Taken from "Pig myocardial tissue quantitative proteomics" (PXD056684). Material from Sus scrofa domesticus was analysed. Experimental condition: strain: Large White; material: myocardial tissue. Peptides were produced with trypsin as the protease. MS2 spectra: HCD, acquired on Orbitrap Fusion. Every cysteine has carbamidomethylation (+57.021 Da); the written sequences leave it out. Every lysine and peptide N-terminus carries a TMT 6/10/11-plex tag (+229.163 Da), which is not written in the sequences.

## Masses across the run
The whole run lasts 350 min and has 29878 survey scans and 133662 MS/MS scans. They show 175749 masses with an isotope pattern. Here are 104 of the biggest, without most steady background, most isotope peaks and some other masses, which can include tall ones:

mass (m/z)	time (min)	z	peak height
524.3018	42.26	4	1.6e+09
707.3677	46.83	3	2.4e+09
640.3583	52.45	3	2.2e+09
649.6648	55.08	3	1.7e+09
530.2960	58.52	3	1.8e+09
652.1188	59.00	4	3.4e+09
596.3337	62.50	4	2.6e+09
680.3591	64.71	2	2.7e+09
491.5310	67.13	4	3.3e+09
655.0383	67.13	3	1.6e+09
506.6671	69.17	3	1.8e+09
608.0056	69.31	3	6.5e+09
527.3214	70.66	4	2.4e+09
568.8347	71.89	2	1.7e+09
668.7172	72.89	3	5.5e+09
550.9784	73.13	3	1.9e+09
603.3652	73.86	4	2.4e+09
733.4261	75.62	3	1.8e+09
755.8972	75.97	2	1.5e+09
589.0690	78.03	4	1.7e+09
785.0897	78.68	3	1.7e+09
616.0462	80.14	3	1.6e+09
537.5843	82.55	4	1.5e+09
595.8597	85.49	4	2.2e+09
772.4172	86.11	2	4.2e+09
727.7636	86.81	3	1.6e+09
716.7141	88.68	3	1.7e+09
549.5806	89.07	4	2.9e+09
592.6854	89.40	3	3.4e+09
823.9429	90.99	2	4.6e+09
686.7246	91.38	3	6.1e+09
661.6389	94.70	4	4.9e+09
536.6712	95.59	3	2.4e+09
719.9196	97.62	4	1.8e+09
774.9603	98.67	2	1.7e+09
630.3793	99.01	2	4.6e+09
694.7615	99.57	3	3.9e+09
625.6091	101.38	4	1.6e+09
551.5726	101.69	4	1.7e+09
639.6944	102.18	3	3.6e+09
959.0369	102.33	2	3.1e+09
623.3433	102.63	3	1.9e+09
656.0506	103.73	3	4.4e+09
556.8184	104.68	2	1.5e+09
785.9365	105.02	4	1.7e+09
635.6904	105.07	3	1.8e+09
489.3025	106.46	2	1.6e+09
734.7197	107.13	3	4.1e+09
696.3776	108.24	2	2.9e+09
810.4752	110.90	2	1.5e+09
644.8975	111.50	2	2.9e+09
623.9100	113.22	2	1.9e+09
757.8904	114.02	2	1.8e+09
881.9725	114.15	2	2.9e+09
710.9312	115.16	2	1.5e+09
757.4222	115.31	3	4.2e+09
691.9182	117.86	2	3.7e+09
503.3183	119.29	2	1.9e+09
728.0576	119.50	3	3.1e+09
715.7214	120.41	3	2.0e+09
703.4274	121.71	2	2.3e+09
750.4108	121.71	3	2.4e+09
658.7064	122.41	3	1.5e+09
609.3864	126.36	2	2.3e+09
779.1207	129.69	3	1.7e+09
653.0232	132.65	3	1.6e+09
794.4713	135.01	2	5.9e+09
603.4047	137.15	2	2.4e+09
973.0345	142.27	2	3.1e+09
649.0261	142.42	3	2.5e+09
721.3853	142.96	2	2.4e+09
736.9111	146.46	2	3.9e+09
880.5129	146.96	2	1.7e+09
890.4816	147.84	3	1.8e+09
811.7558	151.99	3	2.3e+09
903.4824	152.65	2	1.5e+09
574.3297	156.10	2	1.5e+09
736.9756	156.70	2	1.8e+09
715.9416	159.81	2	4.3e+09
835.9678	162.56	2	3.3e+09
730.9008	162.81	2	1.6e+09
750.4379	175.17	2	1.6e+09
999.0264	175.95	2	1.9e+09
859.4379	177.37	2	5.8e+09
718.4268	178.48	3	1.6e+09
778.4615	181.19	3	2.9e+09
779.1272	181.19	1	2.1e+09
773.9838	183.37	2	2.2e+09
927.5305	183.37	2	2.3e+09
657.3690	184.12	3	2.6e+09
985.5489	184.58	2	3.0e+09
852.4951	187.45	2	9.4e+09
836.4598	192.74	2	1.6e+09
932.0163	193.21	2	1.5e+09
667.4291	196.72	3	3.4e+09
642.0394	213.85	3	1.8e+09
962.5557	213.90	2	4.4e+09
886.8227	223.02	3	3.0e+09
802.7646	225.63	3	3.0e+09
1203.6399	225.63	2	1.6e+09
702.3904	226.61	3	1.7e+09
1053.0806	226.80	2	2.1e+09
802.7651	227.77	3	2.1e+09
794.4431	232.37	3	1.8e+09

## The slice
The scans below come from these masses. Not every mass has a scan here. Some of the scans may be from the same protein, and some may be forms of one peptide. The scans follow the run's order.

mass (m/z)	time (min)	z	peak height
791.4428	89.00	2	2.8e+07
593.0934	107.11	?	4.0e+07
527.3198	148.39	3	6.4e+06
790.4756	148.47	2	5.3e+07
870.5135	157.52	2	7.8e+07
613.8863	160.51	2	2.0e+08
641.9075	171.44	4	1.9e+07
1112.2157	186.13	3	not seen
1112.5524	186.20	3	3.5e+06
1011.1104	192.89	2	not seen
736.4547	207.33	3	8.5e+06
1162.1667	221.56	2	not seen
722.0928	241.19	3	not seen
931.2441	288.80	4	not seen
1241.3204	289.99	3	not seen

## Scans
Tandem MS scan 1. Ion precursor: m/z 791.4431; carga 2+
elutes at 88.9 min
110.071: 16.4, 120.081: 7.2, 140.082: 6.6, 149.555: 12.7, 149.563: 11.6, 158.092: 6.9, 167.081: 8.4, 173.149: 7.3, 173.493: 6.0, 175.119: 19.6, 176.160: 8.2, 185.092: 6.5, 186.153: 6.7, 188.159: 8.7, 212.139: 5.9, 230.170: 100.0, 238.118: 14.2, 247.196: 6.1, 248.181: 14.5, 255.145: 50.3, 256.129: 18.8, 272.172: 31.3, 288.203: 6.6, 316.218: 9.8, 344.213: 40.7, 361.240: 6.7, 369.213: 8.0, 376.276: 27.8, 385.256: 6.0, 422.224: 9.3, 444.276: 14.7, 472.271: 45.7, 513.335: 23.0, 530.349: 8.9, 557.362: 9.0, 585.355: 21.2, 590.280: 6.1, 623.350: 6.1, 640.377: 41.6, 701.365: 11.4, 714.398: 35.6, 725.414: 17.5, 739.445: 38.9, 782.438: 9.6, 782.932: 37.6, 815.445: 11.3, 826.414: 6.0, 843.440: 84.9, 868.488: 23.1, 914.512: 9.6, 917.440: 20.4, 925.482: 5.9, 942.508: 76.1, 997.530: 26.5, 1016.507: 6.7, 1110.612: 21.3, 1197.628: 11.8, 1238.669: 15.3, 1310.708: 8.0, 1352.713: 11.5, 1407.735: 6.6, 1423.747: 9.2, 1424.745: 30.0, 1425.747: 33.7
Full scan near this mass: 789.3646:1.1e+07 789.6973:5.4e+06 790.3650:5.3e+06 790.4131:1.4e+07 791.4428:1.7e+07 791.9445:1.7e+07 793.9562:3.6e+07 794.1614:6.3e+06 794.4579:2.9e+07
Peak annotations: 175.119 [y1]; 272.172 [y2]; 385.256 [y3]; 640.377 [y6]; 739.445 [y7]; 868.488 [y8]; 997.530 [y9]; 1110.612 [y10]; 1238.669 [y11]; 344.213 [b1]; 472.271 [b2]; 585.355 [b3]; 714.398 [b4]; 843.440 [b5]; 942.508 [b6]; 1197.628 [b9]; 1310.708 [b10]; 158.092 [y1-NH3]; 255.145 [y2-NH3]; 623.350 [y6-NH3]; 826.414 [b5-NH3]; 925.482 [b6-NH3]; 316.218 [a1]; 444.276 [a2]; 557.362 [a3]; 815.445 [a5]; 914.512 [a6]; 782.438 [precursor-H2O^2]; 782.932 [precursor-NH3^2]; 167.081 [int(PS-H2O)]; 185.092 [int(PS)]; 238.118 [int(PSA-H2O)]; 256.129 [int(PSA)]; 369.213 [int(PSAL)]; 230.170 [cleaved tag]
Proposed peptide: NQLEEVPSALPR (confidence 99%)
Source protein: Proline and arginine rich end leucine rich repeat protein (PRELP, A0A8D0N186)
Another precursor seems to contribute: VGGEESEVTVEGLEPDHK, 3+, precursor 790.41. Ions: 376.276 [y1]; 513.335 [y2]; 701.365 [b5]; 725.414 [y4]; 917.440 [b7]; 1016.507 [b8]

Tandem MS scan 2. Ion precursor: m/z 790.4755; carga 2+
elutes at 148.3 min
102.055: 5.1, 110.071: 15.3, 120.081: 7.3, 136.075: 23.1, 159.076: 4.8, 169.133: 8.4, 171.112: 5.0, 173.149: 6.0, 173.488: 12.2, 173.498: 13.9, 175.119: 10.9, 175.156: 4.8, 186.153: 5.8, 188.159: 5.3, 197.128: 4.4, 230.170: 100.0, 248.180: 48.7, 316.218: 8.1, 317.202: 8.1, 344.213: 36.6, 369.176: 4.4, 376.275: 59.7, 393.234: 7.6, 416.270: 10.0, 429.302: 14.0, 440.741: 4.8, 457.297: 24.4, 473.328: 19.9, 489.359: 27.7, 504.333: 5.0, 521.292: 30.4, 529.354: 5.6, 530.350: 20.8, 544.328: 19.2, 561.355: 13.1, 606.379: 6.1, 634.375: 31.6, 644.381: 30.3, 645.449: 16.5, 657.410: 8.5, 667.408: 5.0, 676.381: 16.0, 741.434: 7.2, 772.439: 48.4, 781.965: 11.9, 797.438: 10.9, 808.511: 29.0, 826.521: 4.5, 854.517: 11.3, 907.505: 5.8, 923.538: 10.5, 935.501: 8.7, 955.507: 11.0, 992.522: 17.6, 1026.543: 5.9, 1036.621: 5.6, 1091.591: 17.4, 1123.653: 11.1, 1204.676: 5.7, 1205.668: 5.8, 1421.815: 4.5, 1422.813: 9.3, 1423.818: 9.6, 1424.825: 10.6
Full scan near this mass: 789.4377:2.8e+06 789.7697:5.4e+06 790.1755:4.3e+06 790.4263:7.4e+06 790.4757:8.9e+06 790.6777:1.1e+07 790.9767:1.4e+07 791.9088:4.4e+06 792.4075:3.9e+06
Peak annotations: 376.275 [y1]; 489.359 [y2]; 645.449 [y4]; 808.511 [y5]; 923.538 [y6]; 1036.621 [y7]; 1123.653 [y8]; 344.213 [b1]; 457.297 [b2]; 544.328 [b3]; 657.410 [b4]; 772.439 [b5]; 935.501 [b6]; 992.522 [b7]; 1091.591 [b8]; 1204.676 [b9]; 316.218 [a1]; 429.302 [a2]; 907.505 [a6]; 781.965 [precursor-NH3^2]; 136.075 [Imm-Y]; 230.170 [cleaved tag]
Proposed peptide: NLSLDYGVLK (confidence 99%)
Source protein: Peroxiredoxin-2 (PRDX2, P52552)

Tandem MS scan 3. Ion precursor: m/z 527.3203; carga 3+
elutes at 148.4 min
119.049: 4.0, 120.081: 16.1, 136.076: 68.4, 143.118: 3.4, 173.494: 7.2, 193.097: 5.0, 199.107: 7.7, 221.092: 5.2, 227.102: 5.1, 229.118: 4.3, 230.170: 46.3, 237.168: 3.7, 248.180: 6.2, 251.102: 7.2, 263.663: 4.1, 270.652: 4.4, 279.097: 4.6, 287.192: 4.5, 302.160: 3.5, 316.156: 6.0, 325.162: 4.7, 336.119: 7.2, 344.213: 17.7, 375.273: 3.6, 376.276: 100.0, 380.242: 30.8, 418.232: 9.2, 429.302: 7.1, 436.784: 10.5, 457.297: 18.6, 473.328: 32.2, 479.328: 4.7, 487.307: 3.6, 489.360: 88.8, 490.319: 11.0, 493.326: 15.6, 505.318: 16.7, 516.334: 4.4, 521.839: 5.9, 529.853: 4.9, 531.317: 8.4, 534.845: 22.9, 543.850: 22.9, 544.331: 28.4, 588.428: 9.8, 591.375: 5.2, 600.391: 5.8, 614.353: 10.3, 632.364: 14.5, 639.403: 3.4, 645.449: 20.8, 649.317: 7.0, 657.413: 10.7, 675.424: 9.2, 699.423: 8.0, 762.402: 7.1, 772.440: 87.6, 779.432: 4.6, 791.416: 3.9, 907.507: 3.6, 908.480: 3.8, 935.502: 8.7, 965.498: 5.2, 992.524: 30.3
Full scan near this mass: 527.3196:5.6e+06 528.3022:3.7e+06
The same neutral mass as scan 2, at another charge and at about the same time. Shared peaks include scan 2's b3, b4, b5, b6, b7, y1, y2 and y4.
Peak annotations: 376.276 [y1]; 489.360 [y2]; 588.428 [y3]; 645.449 [y4]; 344.213 [b1]; 457.297 [b2]; 544.331 [b3]; 657.413 [b4]; 772.440 [b5]; 935.502 [b6]; 992.524 [b7]; 639.403 [b4-H2O]; 429.302 [a2]; 516.334 [a3]; 907.507 [a6]; 193.097 [int(YG-CO)]; 221.092 [int(YG)]; 229.118 [int(LD)]; 251.102 [int(DY-CO)]; 279.097 [int(DY)]; 336.119 [int(DYG)]; 136.076 [Imm-Y]; 230.170 [cleaved tag]
Proposed peptide: NLSLDYGVLK (confidence 99%)
Source protein: Peroxiredoxin-2 (PRDX2, P52552)
Another precursor seems to contribute: GMITFEGLEK, 3+, precursor 528.30. Ions: 418.232 [b2]; 505.318 [y2]; 531.317 [b3]; 632.364 [b4]; 675.424 [y4]; 779.432 [b5]; 908.480 [b6]; 965.498 [b7]

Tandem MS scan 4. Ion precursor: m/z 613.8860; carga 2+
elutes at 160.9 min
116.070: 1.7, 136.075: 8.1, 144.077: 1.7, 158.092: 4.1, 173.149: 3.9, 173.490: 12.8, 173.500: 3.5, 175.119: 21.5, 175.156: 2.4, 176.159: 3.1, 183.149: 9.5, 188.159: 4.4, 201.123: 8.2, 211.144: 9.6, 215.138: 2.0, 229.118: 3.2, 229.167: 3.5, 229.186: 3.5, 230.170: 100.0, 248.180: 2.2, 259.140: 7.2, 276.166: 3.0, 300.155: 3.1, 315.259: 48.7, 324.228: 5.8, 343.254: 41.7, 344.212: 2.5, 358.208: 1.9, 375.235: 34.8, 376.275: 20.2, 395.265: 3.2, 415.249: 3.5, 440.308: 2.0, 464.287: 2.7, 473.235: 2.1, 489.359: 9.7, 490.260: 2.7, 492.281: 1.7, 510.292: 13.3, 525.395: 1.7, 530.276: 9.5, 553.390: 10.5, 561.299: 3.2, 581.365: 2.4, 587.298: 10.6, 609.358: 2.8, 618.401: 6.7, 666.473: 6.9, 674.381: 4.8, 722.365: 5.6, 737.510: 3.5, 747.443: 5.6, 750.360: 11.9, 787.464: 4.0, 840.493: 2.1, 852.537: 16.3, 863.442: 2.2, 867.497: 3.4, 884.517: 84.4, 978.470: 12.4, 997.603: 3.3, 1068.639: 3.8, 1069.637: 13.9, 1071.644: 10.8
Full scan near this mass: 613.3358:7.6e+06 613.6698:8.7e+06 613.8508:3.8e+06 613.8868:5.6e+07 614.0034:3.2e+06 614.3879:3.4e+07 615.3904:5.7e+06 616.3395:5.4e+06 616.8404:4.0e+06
Peak annotations: 175.119 [y1]; 276.166 [y2]; 375.235 [y3]; 490.260 [y4]; 561.299 [y5]; 674.381 [y6]; 787.464 [y7]; 884.517 [y8]; 343.254 [b1]; 440.308 [b2]; 553.390 [b3]; 666.473 [b4]; 737.510 [b5]; 852.537 [b6]; 158.092 [y1-NH3]; 259.140 [y2-NH3]; 358.208 [y3-NH3]; 473.235 [y4-NH3]; 867.497 [y8-NH3]; 315.259 [a1]; 525.395 [a3]; 183.149 [int(PL-CO)]; 201.123 [int(VT)]; 211.144 [int(PL)]; 300.155 [int(LAD)]; 324.228 [int(PLL)]; 395.265 [int(PLLA)]; 510.292 [int(PLLAD)]; 609.358 [int(PLLADV)]; 230.170 [cleaved tag]
Proposed peptide: IPLLADVTR (confidence 99%)
Source protein: Peroxiredoxin-2 (PRDX2, P52552)
Another precursor seems to contribute: NADGYIDLEELK, 3+, precursor 613.34. Ions: 376.275 [y1]; 415.249 [b2]; 489.359 [y2]; 530.276 [b3]; 587.298 [b4]; 618.401 [y3]; 747.443 [y4]; 750.360 [b5]; 863.442 [b6]; 978.470 [b7]

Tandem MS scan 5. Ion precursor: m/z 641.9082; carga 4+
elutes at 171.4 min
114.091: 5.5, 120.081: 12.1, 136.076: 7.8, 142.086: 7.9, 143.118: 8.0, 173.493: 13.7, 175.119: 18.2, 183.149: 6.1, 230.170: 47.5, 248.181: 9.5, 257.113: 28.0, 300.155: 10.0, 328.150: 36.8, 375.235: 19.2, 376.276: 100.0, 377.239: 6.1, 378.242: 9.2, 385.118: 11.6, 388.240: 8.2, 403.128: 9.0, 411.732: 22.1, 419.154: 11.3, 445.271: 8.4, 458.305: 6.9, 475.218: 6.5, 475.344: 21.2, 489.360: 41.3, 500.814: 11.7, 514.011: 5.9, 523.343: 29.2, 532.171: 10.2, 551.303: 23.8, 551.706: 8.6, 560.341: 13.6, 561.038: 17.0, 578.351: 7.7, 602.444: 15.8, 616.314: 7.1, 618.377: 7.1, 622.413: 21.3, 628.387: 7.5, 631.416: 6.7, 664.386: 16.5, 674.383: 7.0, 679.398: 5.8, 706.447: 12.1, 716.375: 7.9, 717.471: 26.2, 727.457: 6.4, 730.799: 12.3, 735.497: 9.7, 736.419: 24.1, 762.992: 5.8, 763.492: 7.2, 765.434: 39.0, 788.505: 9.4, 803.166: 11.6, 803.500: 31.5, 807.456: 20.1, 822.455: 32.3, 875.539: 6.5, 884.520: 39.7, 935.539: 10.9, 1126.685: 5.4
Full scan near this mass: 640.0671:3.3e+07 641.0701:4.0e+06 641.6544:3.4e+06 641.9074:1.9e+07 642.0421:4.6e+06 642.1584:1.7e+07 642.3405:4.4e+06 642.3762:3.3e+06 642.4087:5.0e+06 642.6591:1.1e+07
Relative to scan 4, this peptide measures about 1337.85 Da heavier. Recurring here: scan 4's y1, y3, y6 and y8.
Peak annotations: 175.119 [y1]; 375.235 [y3]; 674.383 [y6]; 884.520 [y8]; 500.814 [b6^2]; 523.343 [b9^3]; 561.038 [b10^3]; 730.799 [b15^3]; 378.242 [b3-H2O^2]; 230.170 [cleaved tag]
Proposed peptide: KEGGLGPLKIPLLADVTR (confidence 90%)
Source protein: Peroxiredoxin-2 (PRDX2, P52552)

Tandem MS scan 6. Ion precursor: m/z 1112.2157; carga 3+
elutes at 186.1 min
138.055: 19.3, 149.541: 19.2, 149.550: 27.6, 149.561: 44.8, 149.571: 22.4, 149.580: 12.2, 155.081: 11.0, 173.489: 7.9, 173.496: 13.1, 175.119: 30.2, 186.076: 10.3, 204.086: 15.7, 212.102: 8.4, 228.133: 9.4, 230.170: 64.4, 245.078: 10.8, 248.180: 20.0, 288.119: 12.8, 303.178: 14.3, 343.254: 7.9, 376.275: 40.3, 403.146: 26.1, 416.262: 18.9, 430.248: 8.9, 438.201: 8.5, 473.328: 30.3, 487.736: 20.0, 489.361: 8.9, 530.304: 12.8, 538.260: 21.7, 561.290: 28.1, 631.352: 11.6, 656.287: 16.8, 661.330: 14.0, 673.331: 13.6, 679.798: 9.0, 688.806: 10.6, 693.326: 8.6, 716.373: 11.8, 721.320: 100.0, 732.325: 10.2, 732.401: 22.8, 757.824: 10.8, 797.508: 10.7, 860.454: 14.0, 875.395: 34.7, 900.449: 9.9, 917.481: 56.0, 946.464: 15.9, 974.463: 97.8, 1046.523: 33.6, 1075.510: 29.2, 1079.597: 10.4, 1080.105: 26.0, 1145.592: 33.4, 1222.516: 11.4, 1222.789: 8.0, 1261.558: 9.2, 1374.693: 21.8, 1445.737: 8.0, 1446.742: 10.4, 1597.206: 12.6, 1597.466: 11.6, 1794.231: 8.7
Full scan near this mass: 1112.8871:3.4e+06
Peak annotations: 175.119 [y1]; 303.178 [y2]; 416.262 [y3]; 530.304 [y4]; 631.352 [y5]; 732.401 [y6]; 860.454 [y7]; 917.481 [y8]; 1046.523 [y9]; 1145.592 [y10]; 1374.693 [y12]; 1445.737 [y13]; 430.248 [b2]; 561.290 [b3]; 721.320 [b4]; 875.395 [b6]; 974.463 [b7]; 1075.510 [b8]; 900.449 [y8-NH3]; 693.326 [a4]; 946.464 [a7]; 155.081 [int(PG)]; 228.133 [int(QV)]; 245.078 [int(ED)]; 288.119 [int(TGE)]; 403.146 [int(TGED)]; 230.170 [cleaved tag]; 1446.742 [y13 M+1]
Proposed peptide: EAMCPGVTGEDSSLLLATQVEGQTTNLQR (confidence 99%)
Source protein: Junction plakoglobin (Jup, Q8WNW3)

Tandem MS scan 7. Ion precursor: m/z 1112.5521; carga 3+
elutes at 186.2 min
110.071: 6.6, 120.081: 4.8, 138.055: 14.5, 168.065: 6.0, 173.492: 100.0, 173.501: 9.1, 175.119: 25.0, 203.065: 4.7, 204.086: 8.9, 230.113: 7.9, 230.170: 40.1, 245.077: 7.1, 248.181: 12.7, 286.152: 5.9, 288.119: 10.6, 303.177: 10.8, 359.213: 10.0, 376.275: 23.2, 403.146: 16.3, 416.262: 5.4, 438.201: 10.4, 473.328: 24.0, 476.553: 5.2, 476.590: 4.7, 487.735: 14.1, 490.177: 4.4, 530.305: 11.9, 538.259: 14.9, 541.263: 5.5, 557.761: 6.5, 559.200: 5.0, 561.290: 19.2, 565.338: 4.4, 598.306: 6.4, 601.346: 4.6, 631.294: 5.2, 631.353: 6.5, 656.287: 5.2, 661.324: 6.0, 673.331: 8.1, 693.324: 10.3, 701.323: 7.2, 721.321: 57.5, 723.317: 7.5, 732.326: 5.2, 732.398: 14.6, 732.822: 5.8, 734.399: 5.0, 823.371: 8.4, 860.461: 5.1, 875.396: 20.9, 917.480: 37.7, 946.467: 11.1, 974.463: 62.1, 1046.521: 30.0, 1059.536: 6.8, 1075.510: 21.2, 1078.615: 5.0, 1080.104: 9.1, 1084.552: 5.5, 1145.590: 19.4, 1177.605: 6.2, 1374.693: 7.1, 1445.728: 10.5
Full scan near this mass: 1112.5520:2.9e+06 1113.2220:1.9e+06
Peak annotations: 175.119 [y1]; 303.177 [y2]; 416.262 [y3]; 530.305 [y4]; 631.353 [y5]; 732.398 [y6]; 860.461 [y7]; 917.480 [y8]; 1046.521 [y9]; 1145.590 [y10]; 1374.693 [y12]; 1445.728 [y13]; 359.213 [b1]; 561.290 [b3]; 721.321 [b4]; 875.396 [b6]; 974.463 [b7]; 1075.510 [b8]; 286.152 [y2-NH3]; 693.324 [a4]; 946.467 [a7]; 203.065 [int(DS)]; 230.113 [int(TQ)]; 245.077 [int(ED)]; 288.119 [int(TGE)]; 403.146 [int(TGED)]; 541.263 [int(PGVTGE)]; 230.170 [cleaved tag]
Proposed peptide: EAMCPGVTGEDSSLLLATQVEGQTTNLQR with an M+1 precursor (confidence 99%)
Source protein: Junction plakoglobin (Jup, Q8WNW3)

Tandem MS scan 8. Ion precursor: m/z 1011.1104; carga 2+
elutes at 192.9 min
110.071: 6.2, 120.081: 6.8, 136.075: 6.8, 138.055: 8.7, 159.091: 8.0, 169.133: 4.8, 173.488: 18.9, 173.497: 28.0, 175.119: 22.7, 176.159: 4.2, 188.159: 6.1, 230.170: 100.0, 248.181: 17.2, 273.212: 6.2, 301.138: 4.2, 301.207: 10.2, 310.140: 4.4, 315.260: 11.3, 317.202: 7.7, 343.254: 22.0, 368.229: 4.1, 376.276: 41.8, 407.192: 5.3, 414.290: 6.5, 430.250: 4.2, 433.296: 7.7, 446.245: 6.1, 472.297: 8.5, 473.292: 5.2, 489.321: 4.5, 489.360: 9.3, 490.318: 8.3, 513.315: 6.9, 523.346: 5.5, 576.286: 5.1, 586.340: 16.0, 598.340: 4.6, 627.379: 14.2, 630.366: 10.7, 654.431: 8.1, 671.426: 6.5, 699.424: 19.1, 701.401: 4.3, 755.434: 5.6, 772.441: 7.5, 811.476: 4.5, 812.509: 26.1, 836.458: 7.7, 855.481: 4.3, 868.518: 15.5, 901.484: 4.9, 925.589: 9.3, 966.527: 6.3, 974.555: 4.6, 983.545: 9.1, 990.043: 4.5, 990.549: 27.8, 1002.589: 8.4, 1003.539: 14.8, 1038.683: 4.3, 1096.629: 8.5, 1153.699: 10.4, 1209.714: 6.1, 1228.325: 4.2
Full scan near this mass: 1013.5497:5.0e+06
Peak annotations: 376.276 [y1]; 490.318 [y2]; 627.379 [y3]; 755.434 [y4]; 868.518 [y5]; 983.545 [y6]; 1096.629 [y7]; 1209.714 [y8]; 343.254 [b1]; 472.297 [b2]; 586.340 [b3]; 699.424 [b4]; 812.509 [b5]; 925.589 [b6]; 1038.683 [b7]; 1153.699 [b8]; 473.292 [y2-NH3]; 966.527 [y6-NH3]; 315.260 [a1]; 671.426 [a4]; 1002.589 [precursor-NH3^2]; 110.071 [Imm-H]; 230.170 [cleaved tag]
Proposed peptide: LENLLLLDLQHNK (confidence 99%)
Source protein: Proline and arginine rich end leucine rich repeat protein (PRELP, A0A8D0N186)

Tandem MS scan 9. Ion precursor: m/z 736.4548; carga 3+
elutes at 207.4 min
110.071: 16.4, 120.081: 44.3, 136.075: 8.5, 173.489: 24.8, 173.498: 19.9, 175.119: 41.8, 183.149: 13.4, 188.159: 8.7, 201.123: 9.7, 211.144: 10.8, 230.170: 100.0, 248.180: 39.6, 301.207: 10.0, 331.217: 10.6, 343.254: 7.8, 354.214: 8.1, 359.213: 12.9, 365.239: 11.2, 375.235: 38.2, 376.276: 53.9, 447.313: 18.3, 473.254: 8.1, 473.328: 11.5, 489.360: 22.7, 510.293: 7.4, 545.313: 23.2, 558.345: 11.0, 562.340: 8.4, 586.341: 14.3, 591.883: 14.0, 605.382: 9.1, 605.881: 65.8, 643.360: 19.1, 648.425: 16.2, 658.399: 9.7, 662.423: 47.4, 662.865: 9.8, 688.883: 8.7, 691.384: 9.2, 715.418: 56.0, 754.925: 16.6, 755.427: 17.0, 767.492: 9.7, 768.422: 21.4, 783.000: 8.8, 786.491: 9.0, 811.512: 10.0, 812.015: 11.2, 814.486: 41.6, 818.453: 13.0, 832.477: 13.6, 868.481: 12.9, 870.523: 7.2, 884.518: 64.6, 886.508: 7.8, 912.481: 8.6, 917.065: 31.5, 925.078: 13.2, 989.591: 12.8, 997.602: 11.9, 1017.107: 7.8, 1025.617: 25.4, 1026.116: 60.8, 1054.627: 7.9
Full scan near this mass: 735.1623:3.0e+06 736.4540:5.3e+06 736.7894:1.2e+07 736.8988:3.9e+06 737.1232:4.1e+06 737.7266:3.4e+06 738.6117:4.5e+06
Compared with scan 5, this peptide measures about 357.26 Da lighter. Shared peaks include that scan's y1, y3 and y8.
Peak annotations: 175.119 [y1]; 375.235 [y3]; 884.518 [y8]; 997.602 [y9]; 783.000 [y12^2]; 811.512 [y13^2]; 925.078 [y16^2]; 359.213 [b1]; 473.254 [b3]; 586.341 [b4]; 643.360 [b5]; 605.881 [b8^2]; 662.423 [b9^2]; 767.492 [b11^2]; 917.065 [b14^2]; 331.217 [a1]; 558.345 [a4]; 510.293 [int(PLLAD)]; 230.170 [cleaved tag]; 812.015 [y13^2 M+1]
Proposed peptide: EGGLGPLKIPLLADVTR (confidence 99%)
Source protein: Peroxiredoxin-2 (PRDX2, P52552)

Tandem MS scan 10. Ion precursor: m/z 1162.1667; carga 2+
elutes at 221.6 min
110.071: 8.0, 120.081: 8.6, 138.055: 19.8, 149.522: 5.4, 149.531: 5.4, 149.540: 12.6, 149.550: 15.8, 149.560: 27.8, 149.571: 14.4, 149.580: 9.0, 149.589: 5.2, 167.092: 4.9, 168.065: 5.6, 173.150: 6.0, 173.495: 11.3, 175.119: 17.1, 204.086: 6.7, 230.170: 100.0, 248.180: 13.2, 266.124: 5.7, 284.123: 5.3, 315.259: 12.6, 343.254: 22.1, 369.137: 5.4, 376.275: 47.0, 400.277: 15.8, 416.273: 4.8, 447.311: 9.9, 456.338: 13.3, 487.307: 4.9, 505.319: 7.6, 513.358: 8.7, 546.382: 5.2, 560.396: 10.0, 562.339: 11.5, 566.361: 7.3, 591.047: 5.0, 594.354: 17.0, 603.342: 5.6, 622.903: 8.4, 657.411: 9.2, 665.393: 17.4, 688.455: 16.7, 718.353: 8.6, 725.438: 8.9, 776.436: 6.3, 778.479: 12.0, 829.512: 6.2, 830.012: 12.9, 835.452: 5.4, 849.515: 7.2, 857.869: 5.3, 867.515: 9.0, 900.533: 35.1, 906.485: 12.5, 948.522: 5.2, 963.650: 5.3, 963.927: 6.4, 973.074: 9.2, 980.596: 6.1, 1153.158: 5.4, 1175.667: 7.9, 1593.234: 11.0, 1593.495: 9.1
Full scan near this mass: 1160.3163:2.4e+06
Peak annotations: 376.275 [y1]; 447.311 [y2]; 560.396 [y3]; 688.455 [y5]; 900.533 [y7]; 343.254 [b1]; 456.338 [b2]; 513.358 [b3]; 725.438 [b5]; 867.515 [b7]; 980.596 [b8]; 315.259 [a1]; 1153.158 [precursor-H2O^2]; 284.123 [int(PDA)]; 230.170 [cleaved tag]
Proposed peptide: LLGPDAAINLTDPDGALAK (confidence 99%)
Source protein: Dynactin subunit 2 (DCTN2, A0A5G2QD80)

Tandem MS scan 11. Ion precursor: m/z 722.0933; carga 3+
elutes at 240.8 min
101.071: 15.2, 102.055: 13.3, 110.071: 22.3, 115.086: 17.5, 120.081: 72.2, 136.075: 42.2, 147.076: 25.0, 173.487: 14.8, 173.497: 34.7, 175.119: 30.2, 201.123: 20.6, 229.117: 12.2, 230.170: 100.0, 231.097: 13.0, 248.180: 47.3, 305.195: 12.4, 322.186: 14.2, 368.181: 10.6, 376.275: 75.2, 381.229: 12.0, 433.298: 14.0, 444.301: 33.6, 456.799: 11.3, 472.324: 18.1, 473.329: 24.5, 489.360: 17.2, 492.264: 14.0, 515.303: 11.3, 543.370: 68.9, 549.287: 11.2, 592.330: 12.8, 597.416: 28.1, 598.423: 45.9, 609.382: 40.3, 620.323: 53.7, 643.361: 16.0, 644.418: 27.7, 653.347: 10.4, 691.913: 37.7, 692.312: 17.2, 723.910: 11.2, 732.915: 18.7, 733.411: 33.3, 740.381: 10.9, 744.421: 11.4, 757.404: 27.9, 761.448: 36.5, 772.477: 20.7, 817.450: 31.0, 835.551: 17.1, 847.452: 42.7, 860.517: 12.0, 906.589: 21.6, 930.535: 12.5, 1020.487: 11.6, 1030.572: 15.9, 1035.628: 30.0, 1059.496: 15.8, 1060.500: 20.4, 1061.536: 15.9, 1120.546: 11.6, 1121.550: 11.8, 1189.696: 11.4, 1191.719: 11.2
Peak annotations: 175.119 [y1]; 472.324 [y4]; 609.382 [y5]; 305.195 [y5^2]; 835.551 [y7]; 906.589 [y8]; 1035.628 [y9]; 1191.719 [y11]; 444.301 [b2]; 543.370 [b3]; 644.418 [b4]; 772.477 [b5]; 1030.572 [b8]; 322.186 [int(IHA)]; 101.071 [Imm-Q]; 102.055 [Imm-E]; 110.071 [Imm-H]; 230.170 [cleaved tag]
Proposed peptide: TLVTQNSGVEALIHAILR (confidence 99%)
Source protein: Junction plakoglobin (Jup, Q8WNW3)

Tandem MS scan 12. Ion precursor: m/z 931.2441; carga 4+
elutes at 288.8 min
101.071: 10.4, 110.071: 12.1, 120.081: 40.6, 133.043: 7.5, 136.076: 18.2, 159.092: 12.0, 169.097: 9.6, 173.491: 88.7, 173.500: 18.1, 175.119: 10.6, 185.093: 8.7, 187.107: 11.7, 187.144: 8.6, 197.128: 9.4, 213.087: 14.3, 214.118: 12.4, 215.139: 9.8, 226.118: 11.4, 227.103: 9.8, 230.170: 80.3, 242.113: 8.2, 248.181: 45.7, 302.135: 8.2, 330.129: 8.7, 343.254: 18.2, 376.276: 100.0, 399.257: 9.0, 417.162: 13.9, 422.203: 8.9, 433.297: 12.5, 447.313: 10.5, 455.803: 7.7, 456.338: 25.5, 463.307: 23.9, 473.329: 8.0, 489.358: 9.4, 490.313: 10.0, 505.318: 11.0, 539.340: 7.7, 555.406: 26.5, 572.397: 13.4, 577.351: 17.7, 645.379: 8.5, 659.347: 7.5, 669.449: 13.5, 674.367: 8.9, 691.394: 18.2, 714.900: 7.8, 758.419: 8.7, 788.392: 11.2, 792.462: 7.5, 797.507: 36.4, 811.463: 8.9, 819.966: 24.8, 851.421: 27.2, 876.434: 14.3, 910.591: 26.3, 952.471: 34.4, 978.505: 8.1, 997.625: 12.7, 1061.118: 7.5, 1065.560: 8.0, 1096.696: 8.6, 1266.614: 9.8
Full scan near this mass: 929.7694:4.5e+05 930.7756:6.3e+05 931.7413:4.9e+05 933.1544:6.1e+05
Peak annotations: 376.276 [y1]; 463.307 [y2]; 577.351 [y3]; 691.394 [y4]; 851.421 [y5]; 952.471 [y6]; 1065.560 [y7]; 343.254 [b1]; 456.338 [b2]; 555.406 [b3]; 669.449 [b4]; 797.507 [b5]; 910.591 [b6]; 997.625 [b7]; 1096.696 [b8]; 674.367 [y4-NH3]; 302.135 [int(SVD)]; 330.129 [int(VDD)]; 417.162 [int(SVDD)]; 101.071 [Imm-Q]; 133.043 [Imm-C(cam)]; 230.170 [cleaved tag]
Proposed peptide: ILVNQLSVDDVNVLTCATGTLSNLTCNNSK (confidence 99%)
Source protein: Junction plakoglobin (Jup, Q8WNW3)

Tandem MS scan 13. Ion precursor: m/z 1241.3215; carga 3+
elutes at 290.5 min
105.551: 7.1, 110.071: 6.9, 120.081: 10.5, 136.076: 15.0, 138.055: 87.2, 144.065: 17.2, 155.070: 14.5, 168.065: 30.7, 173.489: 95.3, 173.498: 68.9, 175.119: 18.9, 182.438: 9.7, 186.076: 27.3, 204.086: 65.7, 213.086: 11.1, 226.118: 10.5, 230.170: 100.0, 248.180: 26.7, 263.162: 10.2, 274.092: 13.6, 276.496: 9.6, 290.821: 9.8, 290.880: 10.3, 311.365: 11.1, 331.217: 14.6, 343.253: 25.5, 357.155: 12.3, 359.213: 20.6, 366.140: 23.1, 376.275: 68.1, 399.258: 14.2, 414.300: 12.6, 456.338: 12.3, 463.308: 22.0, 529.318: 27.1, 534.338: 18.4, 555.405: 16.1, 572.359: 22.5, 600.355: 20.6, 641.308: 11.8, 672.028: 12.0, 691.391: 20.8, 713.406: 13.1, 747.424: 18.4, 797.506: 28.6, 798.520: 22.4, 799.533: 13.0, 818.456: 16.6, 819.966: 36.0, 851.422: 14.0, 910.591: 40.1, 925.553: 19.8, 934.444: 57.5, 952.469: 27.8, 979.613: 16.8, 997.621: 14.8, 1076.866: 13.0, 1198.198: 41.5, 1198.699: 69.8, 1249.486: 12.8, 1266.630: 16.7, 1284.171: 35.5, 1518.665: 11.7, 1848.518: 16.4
The same neutral mass as scan 12, in a different charge state, but 2 min later. Recurring here: scan 12's b5, b6, b7, y1, y2, y4, y5 and y6.
Peak annotations: 376.275 [y1]; 463.308 [y2]; 691.391 [y4]; 851.422 [y5]; 952.469 [y6]; 1266.630 [y9]; 343.253 [b1]; 456.338 [b2]; 555.405 [b3]; 797.506 [b5]; 910.591 [b6]; 997.621 [b7]; 979.613 [b7-H2O]; 230.170 [cleaved tag]
Proposed peptide: ILVNQLSVDDVNVLTCATGTLSNLTCNNSK (confidence 90%)
Source protein: Junction plakoglobin (Jup, Q8WNW3)

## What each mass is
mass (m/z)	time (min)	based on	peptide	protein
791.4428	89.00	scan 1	NQLEEVPSALPR	PRELP
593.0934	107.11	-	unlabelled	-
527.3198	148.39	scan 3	NLSLDYGVLK	PRDX2
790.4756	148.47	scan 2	NLSLDYGVLK	PRDX2
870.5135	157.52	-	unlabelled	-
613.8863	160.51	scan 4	IPLLADVTR	PRDX2
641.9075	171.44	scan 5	KEGGLGPLKIPLLADVTR	PRDX2
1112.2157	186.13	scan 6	EAMCPGVTGEDSSLLLATQVEGQTTNLQR	Jup
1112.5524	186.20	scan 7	EAMCPGVTGEDSSLLLATQVEGQTTNLQR with an M+1 precursor	Jup
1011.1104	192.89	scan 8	LENLLLLDLQHNK	PRELP
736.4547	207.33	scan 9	EGGLGPLKIPLLADVTR	PRDX2
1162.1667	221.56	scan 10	LLGPDAAINLTDPDGALAK	DCTN2
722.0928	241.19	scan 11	TLVTQNSGVEALIHAILR	Jup
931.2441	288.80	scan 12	ILVNQLSVDDVNVLTCATGTLSNLTCNNSK	Jup
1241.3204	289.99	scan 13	ILVNQLSVDDVNVLTCATGTLSNLTCNNSK	Jup

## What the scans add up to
- Scans 1 and 8: 2 peptides of Proline and arginine rich end leucine rich repeat protein (PRELP, A0A8D0N186). These scans cover residues 202-213 and 236-248 of its 424 residues.
- Scans 2, 3, 4, 5 and 9: 4 peptides of Peroxiredoxin-2 (PRDX2, P52552). These scans cover residues 53-80 of its 127 residues.
- Scans 6, 7, 11, 12 and 13: 3 peptides of Junction plakoglobin (Jup, Q8WNW3). These scans cover residues 87-115, 395-424 and 427-444 of its 745 residues.